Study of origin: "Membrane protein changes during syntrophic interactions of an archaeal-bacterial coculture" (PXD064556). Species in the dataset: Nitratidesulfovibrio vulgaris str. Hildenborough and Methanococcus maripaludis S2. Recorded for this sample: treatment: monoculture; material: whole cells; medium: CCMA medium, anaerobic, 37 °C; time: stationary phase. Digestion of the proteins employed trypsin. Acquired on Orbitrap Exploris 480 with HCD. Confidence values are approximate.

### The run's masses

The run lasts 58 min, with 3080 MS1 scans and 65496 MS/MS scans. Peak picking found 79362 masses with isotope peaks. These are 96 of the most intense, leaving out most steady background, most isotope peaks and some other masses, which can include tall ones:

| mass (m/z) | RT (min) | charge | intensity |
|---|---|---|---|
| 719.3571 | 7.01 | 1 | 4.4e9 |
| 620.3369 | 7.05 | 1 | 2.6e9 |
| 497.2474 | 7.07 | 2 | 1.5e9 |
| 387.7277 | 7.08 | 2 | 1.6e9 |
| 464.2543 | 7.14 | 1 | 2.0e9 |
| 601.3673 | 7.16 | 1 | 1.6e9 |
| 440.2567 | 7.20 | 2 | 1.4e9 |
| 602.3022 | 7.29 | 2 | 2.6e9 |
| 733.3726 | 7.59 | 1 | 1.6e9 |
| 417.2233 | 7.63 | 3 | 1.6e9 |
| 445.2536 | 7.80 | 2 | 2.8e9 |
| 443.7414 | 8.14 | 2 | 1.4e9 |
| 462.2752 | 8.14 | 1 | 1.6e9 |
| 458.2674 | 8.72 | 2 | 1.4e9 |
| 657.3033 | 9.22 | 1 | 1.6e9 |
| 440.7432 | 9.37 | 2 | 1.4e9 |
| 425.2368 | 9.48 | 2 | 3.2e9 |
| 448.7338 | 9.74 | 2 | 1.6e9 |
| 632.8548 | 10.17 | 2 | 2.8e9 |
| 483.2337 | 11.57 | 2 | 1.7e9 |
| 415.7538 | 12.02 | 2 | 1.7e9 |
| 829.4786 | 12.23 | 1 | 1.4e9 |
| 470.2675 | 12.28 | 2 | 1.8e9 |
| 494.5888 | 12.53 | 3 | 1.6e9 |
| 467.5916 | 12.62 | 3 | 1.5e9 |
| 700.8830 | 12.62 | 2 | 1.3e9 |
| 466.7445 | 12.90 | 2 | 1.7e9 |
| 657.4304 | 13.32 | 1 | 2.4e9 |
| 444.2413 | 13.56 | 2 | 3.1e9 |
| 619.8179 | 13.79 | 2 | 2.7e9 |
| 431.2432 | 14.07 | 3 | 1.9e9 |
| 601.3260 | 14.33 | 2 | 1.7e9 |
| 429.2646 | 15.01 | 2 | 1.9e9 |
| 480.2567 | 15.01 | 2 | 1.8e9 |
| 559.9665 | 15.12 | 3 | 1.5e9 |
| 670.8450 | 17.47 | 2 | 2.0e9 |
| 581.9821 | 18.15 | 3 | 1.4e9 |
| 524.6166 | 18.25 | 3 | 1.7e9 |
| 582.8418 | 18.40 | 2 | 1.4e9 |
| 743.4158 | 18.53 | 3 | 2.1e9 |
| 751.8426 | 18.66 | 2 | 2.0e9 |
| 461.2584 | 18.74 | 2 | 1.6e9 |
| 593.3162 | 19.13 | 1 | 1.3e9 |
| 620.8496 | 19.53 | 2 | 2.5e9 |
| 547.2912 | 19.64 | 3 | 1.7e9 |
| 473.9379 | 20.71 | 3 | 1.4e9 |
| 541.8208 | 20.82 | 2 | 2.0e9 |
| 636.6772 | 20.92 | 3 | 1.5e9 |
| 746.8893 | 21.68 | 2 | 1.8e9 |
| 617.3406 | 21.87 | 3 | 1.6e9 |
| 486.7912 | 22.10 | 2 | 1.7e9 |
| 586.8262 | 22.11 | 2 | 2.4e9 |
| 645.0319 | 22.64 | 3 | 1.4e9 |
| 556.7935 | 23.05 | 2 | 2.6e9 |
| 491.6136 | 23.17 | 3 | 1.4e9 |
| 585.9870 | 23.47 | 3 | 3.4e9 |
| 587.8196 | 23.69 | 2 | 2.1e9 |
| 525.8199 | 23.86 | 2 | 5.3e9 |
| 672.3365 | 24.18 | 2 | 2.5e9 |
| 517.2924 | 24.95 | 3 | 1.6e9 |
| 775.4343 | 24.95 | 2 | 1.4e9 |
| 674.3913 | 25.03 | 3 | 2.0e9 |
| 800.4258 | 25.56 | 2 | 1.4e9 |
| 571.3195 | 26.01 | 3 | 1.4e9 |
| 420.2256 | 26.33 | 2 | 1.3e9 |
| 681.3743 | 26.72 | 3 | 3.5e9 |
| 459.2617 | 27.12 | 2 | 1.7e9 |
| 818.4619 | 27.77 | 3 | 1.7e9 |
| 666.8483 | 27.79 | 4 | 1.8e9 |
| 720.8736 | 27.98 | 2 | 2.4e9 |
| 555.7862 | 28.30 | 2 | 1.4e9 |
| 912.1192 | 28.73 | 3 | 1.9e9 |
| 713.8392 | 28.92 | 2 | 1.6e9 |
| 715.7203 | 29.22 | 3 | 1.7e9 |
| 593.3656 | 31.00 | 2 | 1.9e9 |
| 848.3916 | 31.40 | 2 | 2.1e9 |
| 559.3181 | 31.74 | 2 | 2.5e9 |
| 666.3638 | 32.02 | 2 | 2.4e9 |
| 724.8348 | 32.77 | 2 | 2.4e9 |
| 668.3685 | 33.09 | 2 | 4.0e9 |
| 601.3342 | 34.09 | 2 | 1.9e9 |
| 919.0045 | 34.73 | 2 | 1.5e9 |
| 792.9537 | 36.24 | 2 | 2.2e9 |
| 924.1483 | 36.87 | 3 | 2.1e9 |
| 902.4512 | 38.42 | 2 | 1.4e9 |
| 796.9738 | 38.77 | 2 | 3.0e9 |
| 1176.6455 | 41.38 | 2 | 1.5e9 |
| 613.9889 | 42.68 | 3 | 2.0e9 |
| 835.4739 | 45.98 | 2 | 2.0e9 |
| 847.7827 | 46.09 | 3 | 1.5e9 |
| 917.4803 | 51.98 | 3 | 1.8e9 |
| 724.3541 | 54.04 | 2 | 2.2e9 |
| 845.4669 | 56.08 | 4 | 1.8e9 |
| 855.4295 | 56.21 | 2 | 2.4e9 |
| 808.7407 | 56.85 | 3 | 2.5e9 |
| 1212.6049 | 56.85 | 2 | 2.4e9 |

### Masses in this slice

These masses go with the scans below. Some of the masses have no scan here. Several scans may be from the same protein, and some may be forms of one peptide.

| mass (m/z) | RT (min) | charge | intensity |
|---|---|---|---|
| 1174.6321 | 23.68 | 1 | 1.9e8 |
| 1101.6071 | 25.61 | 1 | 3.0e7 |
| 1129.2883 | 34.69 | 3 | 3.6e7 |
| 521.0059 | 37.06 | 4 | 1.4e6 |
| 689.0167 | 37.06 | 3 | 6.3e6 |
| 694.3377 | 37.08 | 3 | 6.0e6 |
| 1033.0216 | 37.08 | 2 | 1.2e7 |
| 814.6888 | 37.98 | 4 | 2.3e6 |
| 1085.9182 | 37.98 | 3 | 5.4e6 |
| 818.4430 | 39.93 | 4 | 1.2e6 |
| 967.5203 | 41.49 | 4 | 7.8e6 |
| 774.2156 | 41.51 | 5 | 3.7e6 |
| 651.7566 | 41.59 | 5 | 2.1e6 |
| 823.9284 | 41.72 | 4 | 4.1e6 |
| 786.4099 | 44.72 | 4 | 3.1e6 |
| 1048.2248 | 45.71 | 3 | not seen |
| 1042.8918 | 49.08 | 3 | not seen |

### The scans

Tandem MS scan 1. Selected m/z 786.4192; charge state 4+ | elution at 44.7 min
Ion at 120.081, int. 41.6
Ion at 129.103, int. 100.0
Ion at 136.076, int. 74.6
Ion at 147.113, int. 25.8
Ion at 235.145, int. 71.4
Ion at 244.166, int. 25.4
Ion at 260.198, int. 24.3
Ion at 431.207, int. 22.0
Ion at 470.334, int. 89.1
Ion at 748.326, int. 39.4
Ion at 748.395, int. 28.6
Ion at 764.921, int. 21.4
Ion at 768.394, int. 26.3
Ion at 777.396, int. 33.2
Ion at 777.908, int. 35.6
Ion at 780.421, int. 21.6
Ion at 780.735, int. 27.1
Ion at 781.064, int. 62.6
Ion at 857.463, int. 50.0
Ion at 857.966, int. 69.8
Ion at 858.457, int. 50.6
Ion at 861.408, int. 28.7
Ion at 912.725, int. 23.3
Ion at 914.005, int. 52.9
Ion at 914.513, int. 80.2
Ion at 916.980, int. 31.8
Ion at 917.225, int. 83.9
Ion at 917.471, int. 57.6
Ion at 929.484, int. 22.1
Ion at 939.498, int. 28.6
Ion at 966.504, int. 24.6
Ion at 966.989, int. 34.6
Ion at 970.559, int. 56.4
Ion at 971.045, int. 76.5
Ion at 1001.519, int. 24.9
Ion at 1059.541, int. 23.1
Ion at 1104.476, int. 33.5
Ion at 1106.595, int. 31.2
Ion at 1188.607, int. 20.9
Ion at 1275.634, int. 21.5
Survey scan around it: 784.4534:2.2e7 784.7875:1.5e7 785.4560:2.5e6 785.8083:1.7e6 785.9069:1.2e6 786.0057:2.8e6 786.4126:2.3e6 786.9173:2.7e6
What it could be:
* M[+15.9949]LETAGEIADGVLINASNPKDFEAAVPLIK, 90%
Source protein: 5,10-methylenetetrahydromethanopterin reductase (mer, Q6M159)
Peak labels: {"y(1)": 147.113, "y(2)": 260.198, "y(4)": 470.334, "y(14)²⁺": 764.921, "y(16)²⁺": 857.463, "y(17)²⁺": 914.005, "y(18)²⁺": 970.559, "b(7)": 748.326, "b(8)": 861.408, "b(11)": 1104.476, "y(1)-H2O": 129.103, "imm F": 120.081, "y(16)²⁺ M+1": 857.966, "y(17)²⁺ M+1": 914.513}

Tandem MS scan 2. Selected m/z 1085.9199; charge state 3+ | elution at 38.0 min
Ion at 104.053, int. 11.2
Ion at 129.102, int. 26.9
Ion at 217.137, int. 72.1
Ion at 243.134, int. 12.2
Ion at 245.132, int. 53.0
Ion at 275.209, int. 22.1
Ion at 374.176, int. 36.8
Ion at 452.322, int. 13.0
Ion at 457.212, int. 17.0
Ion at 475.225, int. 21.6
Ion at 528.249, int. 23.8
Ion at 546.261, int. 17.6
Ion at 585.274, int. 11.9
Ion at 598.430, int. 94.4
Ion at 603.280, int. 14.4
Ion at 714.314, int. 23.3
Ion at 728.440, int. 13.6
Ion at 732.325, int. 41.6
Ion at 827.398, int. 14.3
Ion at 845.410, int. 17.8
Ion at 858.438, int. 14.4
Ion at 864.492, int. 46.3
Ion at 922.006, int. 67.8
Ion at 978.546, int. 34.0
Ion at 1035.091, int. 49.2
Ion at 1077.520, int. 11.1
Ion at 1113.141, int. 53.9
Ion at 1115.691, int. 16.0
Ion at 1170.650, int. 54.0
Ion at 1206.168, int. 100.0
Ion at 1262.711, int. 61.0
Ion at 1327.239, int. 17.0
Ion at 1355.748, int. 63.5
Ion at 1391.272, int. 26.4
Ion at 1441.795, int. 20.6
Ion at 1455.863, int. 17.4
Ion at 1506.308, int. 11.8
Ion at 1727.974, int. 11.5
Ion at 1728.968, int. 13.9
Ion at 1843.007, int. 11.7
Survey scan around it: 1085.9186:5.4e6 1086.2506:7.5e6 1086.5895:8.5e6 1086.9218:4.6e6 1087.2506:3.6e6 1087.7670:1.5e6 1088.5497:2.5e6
What it could be:
* MLETAGEIADGVLIN[+0.9840]ASNPKDFEAAVPLIKK, 90%
* MLETAGEIADGVLINASN[+0.9840]PKDFEAAVPLIKK, 10%
These differ only in where the modification sits.
Source protein: 5,10-methylenetetrahydromethanopterin reductase (mer, Q6M159)
Peak labels for the first candidate: {"y(2)": 275.209, "y(5)": 598.430, "y(10)": 1115.691, "y(13)": 1455.863, "y(13)²⁺": 728.440, "y(16)": 1727.974, "y(16)²⁺": 864.492, "y(17)": 1843.007, "y(17)²⁺": 922.006, "y(18)²⁺": 978.546, "y(19)²⁺": 1035.091, "y(21)²⁺": 1113.141, "y(22)²⁺": 1170.650, "y(23)²⁺": 1206.168, "y(24)²⁺": 1262.711, "y(25)²⁺": 1327.239, "y(26)²⁺": 1355.748, "y(27)²⁺": 1391.272, "y(28)²⁺": 1441.795, "y(29)²⁺": 1506.308, "b(2)": 245.132, "b(3)": 374.176, "b(4)": 475.225, "b(5)": 546.261, "b(6)": 603.280, "b(7)": 732.325, "b(8)": 845.410, "y(1)-H2O": 129.102, "b(4)-H2O": 457.212, "b(5)-H2O": 528.249, "b(6)-H2O": 585.274, "b(7)-H2O": 714.314, "b(8)-H2O": 827.398, "a(2)": 217.137, "int. LE": 243.134, "int. PLIK": 452.322, "imm M": 104.053, "y(16) M+1": 1728.968}

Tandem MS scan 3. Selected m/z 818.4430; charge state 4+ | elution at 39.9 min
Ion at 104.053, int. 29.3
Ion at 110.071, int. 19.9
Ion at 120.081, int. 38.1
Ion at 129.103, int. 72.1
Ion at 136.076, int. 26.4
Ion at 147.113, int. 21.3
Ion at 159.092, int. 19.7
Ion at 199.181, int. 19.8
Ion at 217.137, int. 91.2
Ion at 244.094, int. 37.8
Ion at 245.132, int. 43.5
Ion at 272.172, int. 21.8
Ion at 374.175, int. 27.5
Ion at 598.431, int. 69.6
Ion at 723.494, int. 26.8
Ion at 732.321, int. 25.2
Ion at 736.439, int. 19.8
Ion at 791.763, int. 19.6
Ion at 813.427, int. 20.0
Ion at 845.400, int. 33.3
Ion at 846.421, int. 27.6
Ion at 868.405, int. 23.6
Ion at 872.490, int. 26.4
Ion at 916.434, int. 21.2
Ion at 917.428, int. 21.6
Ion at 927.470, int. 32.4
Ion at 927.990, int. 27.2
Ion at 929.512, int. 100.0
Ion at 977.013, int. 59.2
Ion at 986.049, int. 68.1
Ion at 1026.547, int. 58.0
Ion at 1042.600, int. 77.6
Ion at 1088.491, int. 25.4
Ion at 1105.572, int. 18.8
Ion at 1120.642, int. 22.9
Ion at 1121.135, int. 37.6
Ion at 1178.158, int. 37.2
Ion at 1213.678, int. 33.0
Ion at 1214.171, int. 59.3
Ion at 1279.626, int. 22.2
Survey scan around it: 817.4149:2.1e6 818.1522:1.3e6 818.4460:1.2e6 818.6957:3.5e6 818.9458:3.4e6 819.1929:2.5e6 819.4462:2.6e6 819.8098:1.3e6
What it could be:
* MLETAGEIADGVLINASNP[+15.9949]KDFEAAVPLIKK, 35%
Source protein: 5,10-methylenetetrahydromethanopterin reductase (mer, Q6M159), if the peptide is right
Peak labels: {"y(1)": 147.113, "y(5)": 598.431, "y(13)²⁺": 736.439, "y(16)²⁺": 872.490, "y(17)²⁺": 929.512, "y(18)²⁺": 986.049, "y(19)²⁺": 1042.600, "y(21)²⁺": 1120.642, "y(22)²⁺": 1178.158, "y(23)²⁺": 1213.678, "b(2)": 245.132, "b(3)": 374.175, "b(7)": 732.321, "b(8)": 845.400, "b(9)": 916.434, "b(11)": 1088.491, "y(1)-H2O": 129.103, "a(2)": 217.137, "int. ADG": 244.094, "imm M": 104.053, "imm F": 120.081, "y(21)²⁺ M+1": 1121.135, "y(23)²⁺ M+1": 1214.171}

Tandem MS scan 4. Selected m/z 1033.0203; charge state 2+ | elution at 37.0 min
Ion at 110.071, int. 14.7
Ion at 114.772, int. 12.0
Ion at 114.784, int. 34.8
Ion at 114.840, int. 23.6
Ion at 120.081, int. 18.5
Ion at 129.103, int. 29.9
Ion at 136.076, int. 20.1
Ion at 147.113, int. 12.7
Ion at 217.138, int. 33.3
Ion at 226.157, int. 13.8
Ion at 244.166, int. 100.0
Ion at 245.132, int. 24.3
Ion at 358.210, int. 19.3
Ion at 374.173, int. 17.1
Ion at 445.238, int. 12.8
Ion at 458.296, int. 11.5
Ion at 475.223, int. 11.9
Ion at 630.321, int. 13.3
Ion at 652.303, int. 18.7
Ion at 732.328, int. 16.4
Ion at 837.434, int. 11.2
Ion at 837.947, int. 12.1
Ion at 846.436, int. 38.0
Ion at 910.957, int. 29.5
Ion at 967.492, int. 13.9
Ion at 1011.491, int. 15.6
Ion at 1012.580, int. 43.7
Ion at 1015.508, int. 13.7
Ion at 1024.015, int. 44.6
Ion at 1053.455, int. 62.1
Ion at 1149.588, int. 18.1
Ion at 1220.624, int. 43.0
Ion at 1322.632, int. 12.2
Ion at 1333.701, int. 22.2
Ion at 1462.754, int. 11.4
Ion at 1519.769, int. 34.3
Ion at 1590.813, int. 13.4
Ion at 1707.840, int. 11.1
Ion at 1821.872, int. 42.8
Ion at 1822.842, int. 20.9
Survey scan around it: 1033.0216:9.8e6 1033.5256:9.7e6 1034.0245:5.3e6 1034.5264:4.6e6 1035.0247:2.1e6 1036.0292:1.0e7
Relative to scan 2, the neutral mass is about 1190.71 Da lighter. Shared peaks include that scan's b(2), b(3), b(4) and b(7). Moved by the same mass, divided by the ion's charge: that scan's y(28)²⁺ to 846.436 (y(17)²⁺ here), y(29)²⁺ to 910.957 (y(18)²⁺ here).
What it could be:
* MLETAGEIADGVLINASNPK, carrying a sodium ion in place of a proton (+21.982 Da) at an undetermined site, 90%
Source protein: 5,10-methylenetetrahydromethanopterin reductase (mer, Q6M159)
Peak labels: {"y(1)": 147.113, "y(2)": 244.166, "y(3)": 358.210, "y(4)": 445.238, "y(6)": 630.321, "y(10)": 1012.580, "y(11)": 1149.588, "y(12)": 1220.624, "y(13)": 1333.701, "y(14)": 1462.754, "y(15)": 1519.769, "y(16)": 1590.813, "y(17)²⁺": 846.436, "y(18)²⁺": 910.957, "y(19)²⁺": 967.492, "b(2)": 245.132, "b(3)": 374.173, "b(4)": 475.223, "b(7)": 732.328, "b(10)": 1053.455, "b(13)": 1322.632, "b(17)": 1707.840, "b(18)": 1821.872, "y(1)-H2O": 129.103, "y(2)-H2O": 226.157, "y(17)-H2O²⁺": 837.434, "a(2)": 217.138, "precursor-H2O²⁺": 1024.015}

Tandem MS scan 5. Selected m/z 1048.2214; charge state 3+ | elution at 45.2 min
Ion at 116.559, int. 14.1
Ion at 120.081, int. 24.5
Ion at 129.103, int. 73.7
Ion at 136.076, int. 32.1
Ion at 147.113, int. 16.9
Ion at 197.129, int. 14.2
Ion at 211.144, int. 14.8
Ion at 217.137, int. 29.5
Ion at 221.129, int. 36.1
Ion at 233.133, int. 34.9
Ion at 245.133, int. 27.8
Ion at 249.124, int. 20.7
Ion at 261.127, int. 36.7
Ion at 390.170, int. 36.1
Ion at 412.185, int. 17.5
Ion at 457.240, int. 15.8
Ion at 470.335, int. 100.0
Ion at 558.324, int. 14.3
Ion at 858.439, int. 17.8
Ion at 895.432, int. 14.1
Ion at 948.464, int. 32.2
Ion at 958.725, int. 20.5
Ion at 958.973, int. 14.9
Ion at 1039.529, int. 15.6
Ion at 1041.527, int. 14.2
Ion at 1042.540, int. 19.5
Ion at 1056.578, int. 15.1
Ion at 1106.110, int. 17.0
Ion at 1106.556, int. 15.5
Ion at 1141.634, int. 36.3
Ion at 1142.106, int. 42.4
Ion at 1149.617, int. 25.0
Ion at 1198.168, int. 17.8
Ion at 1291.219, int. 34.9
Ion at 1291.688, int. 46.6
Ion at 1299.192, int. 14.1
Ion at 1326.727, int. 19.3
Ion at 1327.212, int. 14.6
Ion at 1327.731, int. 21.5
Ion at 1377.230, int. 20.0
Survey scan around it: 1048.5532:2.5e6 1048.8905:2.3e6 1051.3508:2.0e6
What it could be:
* M[+15.9949]LETAGEIADGVLINASNPKDFEAAVPLIK, 90%
Source protein: 5,10-methylenetetrahydromethanopterin reductase (mer, Q6M159)
Peak labels: {"y(1)": 147.113, "y(4)": 470.335, "y(21)²⁺": 1106.110, "y(22)²⁺": 1141.634, "y(23)²⁺": 1198.168, "y(26)²⁺": 1326.727, "y(27)²⁺": 1377.230, "b(2)": 261.127, "b(3)": 390.170, "y(1)-H2O": 129.103, "b(2)-CH4SO": 197.129, "a(2)": 233.133, "precursor-NH3³⁺": 1042.540, "imm F": 120.081}

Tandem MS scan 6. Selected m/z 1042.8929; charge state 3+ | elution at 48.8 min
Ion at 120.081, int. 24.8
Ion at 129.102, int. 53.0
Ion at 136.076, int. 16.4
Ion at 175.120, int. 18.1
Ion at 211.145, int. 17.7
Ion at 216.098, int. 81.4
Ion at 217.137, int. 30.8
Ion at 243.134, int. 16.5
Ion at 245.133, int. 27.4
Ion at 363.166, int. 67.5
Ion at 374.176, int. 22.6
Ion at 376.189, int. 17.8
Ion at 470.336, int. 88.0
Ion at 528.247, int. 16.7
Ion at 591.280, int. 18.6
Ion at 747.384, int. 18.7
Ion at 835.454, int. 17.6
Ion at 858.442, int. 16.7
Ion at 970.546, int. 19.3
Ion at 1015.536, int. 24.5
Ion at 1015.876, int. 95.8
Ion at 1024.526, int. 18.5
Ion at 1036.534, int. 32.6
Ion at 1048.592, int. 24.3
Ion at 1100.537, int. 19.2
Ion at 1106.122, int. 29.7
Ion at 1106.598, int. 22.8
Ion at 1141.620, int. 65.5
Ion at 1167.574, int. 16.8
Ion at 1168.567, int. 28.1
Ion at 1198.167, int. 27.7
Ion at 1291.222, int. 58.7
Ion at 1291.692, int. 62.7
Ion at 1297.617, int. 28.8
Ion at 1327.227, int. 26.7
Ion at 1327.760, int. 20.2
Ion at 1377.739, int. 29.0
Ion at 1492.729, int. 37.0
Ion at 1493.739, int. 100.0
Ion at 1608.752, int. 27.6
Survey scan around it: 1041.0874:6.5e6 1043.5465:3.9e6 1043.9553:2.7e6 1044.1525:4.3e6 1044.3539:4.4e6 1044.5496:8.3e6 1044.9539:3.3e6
Compared with scan 5, the neutral mass is about 15.99 Da lighter. Recurring here: scan 5's y(4), y(21)²⁺, y(22)²⁺ and y(23)²⁺. Moved by the same mass: that scan's b(3) to 374.176.
What it could be:
* MLETAGEIADGVLINASNPKDFEAAVPLIK, 90%
Source protein: 5,10-methylenetetrahydromethanopterin reductase (mer, Q6M159)
Peak labels: {"y(4)": 470.336, "y(12)": 1327.760, "y(18)²⁺": 970.546, "y(20)²⁺": 1048.592, "y(21)²⁺": 1106.122, "y(22)²⁺": 1141.620, "y(23)²⁺": 1198.167, "b(2)": 245.133, "b(3)": 374.176, "y(1)-H2O": 129.102, "b(5)-H2O": 528.247, "a(2)": 217.137, "imm F": 120.081}

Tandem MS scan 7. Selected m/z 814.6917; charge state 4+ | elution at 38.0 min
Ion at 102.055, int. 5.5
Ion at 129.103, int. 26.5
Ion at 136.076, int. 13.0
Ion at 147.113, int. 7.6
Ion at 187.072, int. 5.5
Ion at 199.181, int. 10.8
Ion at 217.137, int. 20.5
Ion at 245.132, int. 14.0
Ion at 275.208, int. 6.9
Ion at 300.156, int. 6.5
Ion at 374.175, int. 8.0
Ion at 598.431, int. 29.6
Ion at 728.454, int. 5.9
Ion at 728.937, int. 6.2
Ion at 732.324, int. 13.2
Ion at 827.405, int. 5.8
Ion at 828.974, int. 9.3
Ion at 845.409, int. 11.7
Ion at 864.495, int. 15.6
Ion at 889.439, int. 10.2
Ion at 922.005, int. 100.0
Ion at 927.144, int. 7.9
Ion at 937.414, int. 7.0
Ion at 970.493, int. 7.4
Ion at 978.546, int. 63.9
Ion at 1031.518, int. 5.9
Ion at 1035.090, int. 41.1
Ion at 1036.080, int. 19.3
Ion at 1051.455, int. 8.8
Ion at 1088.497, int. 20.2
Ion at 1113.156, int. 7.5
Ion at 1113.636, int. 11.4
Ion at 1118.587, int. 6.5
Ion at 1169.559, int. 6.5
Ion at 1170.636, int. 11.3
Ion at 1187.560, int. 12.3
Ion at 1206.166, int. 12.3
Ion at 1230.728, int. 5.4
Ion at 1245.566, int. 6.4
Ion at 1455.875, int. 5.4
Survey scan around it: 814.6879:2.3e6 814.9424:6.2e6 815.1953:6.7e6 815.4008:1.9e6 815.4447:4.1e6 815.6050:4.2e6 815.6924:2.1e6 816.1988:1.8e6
The same neutral mass as scan 2, in a different charge state and at about the same time. The peaks in common include that scan's b(8), y(2), y(5), y(16)²⁺, y(17)²⁺, y(18)²⁺, y(19)²⁺ and y(23)²⁺.
What it could be:
* MLETAGEIADGVLIN[+0.9840]ASNPKDFEAAVPLIKK, 98%
Source protein: 5,10-methylenetetrahydromethanopterin reductase (mer, Q6M159)
Peak labels: {"y(1)": 147.113, "y(2)": 275.208, "y(5)": 598.431, "y(15)²⁺": 828.974, "y(16)²⁺": 864.495, "y(17)²⁺": 922.005, "y(18)²⁺": 978.546, "y(19)²⁺": 1035.090, "y(23)²⁺": 1206.166, "b(2)": 245.132, "b(3)": 374.175, "b(7)": 732.324, "b(8)": 845.409, "b(11)": 1088.497, "b(12)": 1187.560, "y(1)-H2O": 129.103, "b(8)-H2O": 827.405, "b(12)-H2O": 1169.559, "a(2)": 217.137, "int. GE": 187.072, "int. GEI": 300.156, "imm E": 102.055}

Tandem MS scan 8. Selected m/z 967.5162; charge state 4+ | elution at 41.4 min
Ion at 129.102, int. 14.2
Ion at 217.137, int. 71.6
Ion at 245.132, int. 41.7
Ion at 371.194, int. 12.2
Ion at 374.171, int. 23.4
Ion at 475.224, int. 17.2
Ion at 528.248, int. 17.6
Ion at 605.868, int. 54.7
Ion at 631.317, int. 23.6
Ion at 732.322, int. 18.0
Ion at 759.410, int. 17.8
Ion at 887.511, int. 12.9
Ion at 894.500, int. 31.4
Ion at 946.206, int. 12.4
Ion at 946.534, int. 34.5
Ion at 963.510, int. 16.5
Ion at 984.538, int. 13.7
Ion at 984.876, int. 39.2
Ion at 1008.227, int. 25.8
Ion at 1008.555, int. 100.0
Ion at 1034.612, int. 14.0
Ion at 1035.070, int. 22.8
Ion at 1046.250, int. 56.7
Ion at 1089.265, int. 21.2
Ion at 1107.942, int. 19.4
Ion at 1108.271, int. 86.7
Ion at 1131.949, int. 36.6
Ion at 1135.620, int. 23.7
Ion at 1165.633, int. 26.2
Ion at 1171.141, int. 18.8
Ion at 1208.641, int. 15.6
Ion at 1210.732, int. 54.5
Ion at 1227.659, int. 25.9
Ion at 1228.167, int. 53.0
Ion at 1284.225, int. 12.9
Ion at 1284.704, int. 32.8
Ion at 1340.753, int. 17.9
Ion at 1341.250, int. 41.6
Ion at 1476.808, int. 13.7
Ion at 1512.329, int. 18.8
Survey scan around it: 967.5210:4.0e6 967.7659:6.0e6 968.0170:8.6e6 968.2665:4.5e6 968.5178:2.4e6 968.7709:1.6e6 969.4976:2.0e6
Compared with scan 6, the neutral mass is about 740.38 Da heavier. The peaks in common include that scan's b(2) and b(3). Shifted by that mass, divided by the ion's charge: that scan's y(4) to 1210.732 (y(12) here), y(18)²⁺ to 1340.753 (y(26)²⁺ here).
What it could be:
* MLETAGEIADGVLINASNPKDFEAAVPLIKKGAEAAGR, 90%
Source protein: 5,10-methylenetetrahydromethanopterin reductase (mer, Q6M159)
Peak labels: {"y(7)": 631.317, "y(8)": 759.410, "y(9)": 887.511, "y(12)": 1210.732, "y(12)²⁺": 605.868, "y(24)²⁺": 1227.659, "y(25)²⁺": 1284.225, "y(26)²⁺": 1340.753, "y(28)³⁺": 946.206, "y(29)³⁺": 984.538, "y(30)³⁺": 1008.227, "y(33)³⁺": 1107.942, "b(2)": 245.132, "b(3)": 374.171, "b(4)": 475.224, "b(7)": 732.322, "b(5)-H2O": 528.248, "a(2)": 217.137, "int. AGEI": 371.194, "y(28)³⁺ M+1": 946.534, "y(29)³⁺ M+1": 984.876, "y(24)²⁺ M+1": 1228.167, "y(26)²⁺ M+1": 1341.250}

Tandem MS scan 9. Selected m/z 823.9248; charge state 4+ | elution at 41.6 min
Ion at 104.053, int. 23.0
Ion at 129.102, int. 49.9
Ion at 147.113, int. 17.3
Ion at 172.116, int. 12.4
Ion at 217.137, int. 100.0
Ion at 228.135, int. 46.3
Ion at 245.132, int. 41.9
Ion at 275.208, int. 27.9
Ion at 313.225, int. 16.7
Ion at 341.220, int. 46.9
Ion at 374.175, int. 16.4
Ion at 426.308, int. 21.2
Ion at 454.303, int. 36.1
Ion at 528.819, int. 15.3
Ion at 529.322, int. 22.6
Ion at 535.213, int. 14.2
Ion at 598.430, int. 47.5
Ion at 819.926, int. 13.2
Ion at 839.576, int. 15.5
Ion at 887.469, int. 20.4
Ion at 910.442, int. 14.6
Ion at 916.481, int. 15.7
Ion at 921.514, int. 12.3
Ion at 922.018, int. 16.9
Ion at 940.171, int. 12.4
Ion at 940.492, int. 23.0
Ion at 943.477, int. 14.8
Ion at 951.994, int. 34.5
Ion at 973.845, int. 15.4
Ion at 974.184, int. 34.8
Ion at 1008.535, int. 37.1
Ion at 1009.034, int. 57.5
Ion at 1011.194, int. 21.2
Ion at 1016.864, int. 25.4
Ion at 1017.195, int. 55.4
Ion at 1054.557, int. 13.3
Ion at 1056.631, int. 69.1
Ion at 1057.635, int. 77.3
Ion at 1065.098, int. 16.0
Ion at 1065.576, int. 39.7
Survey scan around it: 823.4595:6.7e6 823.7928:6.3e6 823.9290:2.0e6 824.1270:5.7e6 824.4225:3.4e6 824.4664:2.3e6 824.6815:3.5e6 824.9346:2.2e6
What it could be:
* MLETAGEIADGVLINASNPKDFEAAVPLIKK with a calcium ion in place of two protons (+37.947 Da); the site is not settled, 40%
Source protein: 5,10-methylenetetrahydromethanopterin reductase (mer, Q6M159), if the peptide is right
Peak labels: {"y(1)": 147.113, "y(2)": 275.208, "y(5)": 598.430, "y(8)": 839.576, "y(17)²⁺": 921.514, "y(26)³⁺": 916.481, "y(27)³⁺": 940.171, "y(28)³⁺": 973.845, "y(29)³⁺": 1016.864, "y(30)³⁺": 1054.557, "b(2)": 245.132, "b(3)": 374.175, "y(1)-H2O": 129.102, "a(2)": 217.137, "int. LIN": 341.220, "imm M": 104.053, "y(17)²⁺ M+1": 922.018, "y(28)³⁺ M+1": 974.184, "y(29)³⁺ M+1": 1017.195}

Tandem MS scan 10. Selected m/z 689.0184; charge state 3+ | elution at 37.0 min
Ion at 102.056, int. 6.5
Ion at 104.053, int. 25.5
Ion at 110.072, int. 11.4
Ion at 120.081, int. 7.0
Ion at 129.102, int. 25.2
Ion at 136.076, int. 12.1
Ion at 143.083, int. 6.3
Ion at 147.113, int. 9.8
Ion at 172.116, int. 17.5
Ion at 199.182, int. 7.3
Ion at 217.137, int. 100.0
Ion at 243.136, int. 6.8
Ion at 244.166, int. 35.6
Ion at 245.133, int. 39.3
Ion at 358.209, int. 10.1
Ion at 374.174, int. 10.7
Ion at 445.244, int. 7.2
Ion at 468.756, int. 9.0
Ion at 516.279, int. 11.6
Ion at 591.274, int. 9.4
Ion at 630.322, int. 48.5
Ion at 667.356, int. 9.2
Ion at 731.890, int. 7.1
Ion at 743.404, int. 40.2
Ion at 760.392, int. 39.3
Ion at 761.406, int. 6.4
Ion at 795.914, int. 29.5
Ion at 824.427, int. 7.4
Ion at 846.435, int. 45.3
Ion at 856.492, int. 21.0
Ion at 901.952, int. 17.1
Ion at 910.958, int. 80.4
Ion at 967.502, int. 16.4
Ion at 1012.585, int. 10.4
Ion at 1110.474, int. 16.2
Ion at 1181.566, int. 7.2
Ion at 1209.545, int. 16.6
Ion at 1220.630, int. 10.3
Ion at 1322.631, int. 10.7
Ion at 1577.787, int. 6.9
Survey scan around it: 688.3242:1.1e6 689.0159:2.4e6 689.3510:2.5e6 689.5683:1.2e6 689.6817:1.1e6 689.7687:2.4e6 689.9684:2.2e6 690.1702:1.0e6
The same neutral mass as scan 4, in a different charge state and at about the same time. Shared peaks include that scan's y(3), y(4), y(6), y(10), y(12), y(17)²⁺, y(18)²⁺ and y(19)²⁺.
What it could be:
* MLETAGEIADGVLINASNPK and a sodium ion in place of a proton (+21.982 Da), position not fixed by the fragments, 90%
Source protein: 5,10-methylenetetrahydromethanopterin reductase (mer, Q6M159)
Peak labels: {"y(1)": 147.113, "y(2)": 244.166, "y(3)": 358.209, "y(4)": 445.244, "y(5)": 516.279, "y(6)": 630.322, "y(7)": 743.404, "y(8)": 856.492, "y(10)": 1012.585, "y(12)": 1220.630, "y(13)²⁺": 667.356, "y(15)²⁺": 760.392, "y(16)²⁺": 795.914, "y(17)²⁺": 846.435, "y(18)²⁺": 910.958, "y(19)²⁺": 967.502, "b(2)": 245.133, "b(3)": 374.174, "b(11)": 1110.474, "b(12)": 1209.545, "b(13)": 1322.631, "y(1)-H2O": 129.102, "y(18)-H2O²⁺": 901.952, "a(2)": 217.137, "int. LE": 243.136, "imm E": 102.056, "imm M": 104.053}

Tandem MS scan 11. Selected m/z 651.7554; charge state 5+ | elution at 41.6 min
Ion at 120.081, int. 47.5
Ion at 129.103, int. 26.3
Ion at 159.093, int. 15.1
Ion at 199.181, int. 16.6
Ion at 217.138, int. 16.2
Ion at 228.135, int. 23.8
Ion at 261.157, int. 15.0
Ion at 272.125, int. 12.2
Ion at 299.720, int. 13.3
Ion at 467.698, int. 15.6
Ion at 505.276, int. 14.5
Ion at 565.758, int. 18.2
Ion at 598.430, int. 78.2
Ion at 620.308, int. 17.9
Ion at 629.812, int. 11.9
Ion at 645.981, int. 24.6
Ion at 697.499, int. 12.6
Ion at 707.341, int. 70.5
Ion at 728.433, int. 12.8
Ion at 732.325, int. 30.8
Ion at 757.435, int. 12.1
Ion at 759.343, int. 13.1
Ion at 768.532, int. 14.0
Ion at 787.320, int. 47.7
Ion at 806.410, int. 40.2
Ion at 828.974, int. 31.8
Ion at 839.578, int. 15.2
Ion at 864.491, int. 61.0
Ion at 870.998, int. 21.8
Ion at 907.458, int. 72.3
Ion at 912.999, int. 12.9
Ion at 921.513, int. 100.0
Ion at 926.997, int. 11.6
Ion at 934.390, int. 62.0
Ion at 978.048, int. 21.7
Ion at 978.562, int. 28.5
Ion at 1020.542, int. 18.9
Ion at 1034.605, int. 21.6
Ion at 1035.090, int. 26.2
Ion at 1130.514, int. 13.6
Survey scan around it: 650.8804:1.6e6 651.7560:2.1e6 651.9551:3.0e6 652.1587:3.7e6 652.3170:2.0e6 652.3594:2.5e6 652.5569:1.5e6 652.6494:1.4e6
Relative to scan 7, this peptide measures about 1.00 Da lighter. Shared peaks include that scan's b(7), y(5), y(15)²⁺ and y(16)²⁺. Shifted by that mass, divided by the ion's charge: that scan's y(17)²⁺ to 921.513, y(18)²⁺ to 978.048, y(19)²⁺ to 1034.605.
What it could be:
* MLETAGEIADGVLINASNPKDFEAAVPLIKK, 90%
Source protein: 5,10-methylenetetrahydromethanopterin reductase (mer, Q6M159)
Peak labels: {"y(5)": 598.430, "y(5)²⁺": 299.720, "y(6)": 697.499, "y(7)": 768.532, "y(8)": 839.578, "y(13)²⁺": 728.433, "y(15)²⁺": 828.974, "y(16)²⁺": 864.491, "y(17)²⁺": 921.513, "y(18)²⁺": 978.048, "y(19)²⁺": 1034.605, "b(7)": 732.325, "y(1)-H2O": 129.103, "y(17)-NH3²⁺": 912.999, "a(2)": 217.138, "int. IN": 228.135, "int. DGV": 272.125, "imm F": 120.081}

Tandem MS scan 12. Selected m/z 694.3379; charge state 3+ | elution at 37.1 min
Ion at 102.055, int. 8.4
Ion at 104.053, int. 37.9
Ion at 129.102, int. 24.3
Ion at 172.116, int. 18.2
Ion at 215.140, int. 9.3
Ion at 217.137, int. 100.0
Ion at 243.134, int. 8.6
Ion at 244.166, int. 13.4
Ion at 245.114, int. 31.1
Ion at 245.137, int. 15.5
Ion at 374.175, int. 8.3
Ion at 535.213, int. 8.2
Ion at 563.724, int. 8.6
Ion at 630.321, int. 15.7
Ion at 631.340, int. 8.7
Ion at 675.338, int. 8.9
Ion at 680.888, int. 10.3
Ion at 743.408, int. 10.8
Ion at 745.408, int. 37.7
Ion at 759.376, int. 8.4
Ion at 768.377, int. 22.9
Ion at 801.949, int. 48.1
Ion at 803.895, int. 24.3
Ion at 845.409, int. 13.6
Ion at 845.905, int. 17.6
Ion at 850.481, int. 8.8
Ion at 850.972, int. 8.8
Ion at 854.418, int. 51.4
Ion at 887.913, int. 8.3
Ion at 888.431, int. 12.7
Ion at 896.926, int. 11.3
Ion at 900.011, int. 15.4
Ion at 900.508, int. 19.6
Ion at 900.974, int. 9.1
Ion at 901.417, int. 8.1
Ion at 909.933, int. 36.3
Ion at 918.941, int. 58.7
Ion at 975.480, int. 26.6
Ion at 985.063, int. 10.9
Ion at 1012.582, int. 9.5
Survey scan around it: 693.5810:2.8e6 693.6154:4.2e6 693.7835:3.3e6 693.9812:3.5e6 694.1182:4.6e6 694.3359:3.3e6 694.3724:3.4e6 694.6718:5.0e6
Relative to scan 10, the neutral mass is about 15.96 Da heavier. Shared peaks include that scan's b(3), y(2), y(6), y(7) and y(10). Moved by the same mass, divided by the ion's charge: that scan's y(13)²⁺ to 675.338, y(15)²⁺ to 768.377, y(16)²⁺ to 803.895, y(17)²⁺ to 854.418, y(18)²⁺ to 918.941.
What it could be:
* MLETAGEIADGVLINASNPK with a calcium ion in place of two protons (+37.947 Da) (unlocalised), 90%
Source protein: 5,10-methylenetetrahydromethanopterin reductase (mer, Q6M159)
Peak labels: {"y(2)": 244.166, "y(6)": 630.321, "y(7)": 743.408, "y(10)": 1012.582, "y(13)²⁺": 675.338, "y(15)²⁺": 768.377, "y(16)²⁺": 803.895, "y(17)²⁺": 854.418, "y(18)²⁺": 918.941, "y(19)²⁺": 975.480, "b(3)": 374.175, "b(8)": 845.409, "y(1)-H2O": 129.102, "y(15)-H2O²⁺": 759.376, "y(17)-NH3²⁺": 845.905, "y(18)-H2O²⁺": 909.933, "a(2)": 217.137, "int. LE-CO": 215.140, "int. LE": 243.134, "imm E": 102.055, "imm M": 104.053}

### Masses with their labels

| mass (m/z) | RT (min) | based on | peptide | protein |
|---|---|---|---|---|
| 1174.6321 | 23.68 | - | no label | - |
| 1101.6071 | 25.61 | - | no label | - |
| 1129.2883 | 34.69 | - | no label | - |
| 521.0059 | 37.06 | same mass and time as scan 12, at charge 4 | MLETAGEIADGVLINASNPK, carrying a calcium ion in place of two protons (+37.947 Da) at an undetermined site | mer |
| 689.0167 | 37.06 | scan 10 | MLETAGEIADGVLINASNPK plus a sodium ion in place of a proton (+21.982 Da), site not determined | mer |
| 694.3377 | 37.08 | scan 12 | MLETAGEIADGVLINASNPK + a calcium ion in place of two protons (+37.947 Da) (site open) | mer |
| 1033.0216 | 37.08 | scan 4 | MLETAGEIADGVLINASNPK, carrying a sodium ion in place of a proton (+21.982 Da) at an undetermined site | mer |
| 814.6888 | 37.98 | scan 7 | MLETAGEIADGVLIN[+0.9840]ASNPKDFEAAVPLIKK | mer |
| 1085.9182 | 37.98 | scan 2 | MLETAGEIADGVLIN[+0.9840]ASNPKDFEAAVPLIKK (site uncertain) | mer |
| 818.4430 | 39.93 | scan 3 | MLETAGEIADGVLINASNP[+15.9949]KDFEAAVPLIKK (only a guess) | mer, if the peptide is right |
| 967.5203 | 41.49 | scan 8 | MLETAGEIADGVLINASNPKDFEAAVPLIKKGAEAAGR | mer |
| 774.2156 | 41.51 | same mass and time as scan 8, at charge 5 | MLETAGEIADGVLINASNPKDFEAAVPLIKKGAEAAGR | mer |
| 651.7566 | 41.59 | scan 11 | MLETAGEIADGVLINASNPKDFEAAVPLIKK | mer |
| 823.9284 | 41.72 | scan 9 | MLETAGEIADGVLINASNPKDFEAAVPLIKK, carrying a calcium ion in place of two protons (+37.947 Da) at an undetermined site (only a guess) | mer, if the peptide is right |
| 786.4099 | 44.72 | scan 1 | M[+15.9949]LETAGEIADGVLINASNPKDFEAAVPLIK | mer |
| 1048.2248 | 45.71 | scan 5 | M[+15.9949]LETAGEIADGVLINASNPKDFEAAVPLIK | mer |
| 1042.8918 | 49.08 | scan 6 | MLETAGEIADGVLINASNPKDFEAAVPLIK | mer |

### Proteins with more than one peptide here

- Scans 1, 2, 4, 5, 6, 7, 8, 10, 11 and 12: 4 peptides of 5,10-methylenetetrahydromethanopterin reductase (mer, Q6M159). These scans cover residues 155-192 of its 320 residues. Scans 3 and 9 may belong here too.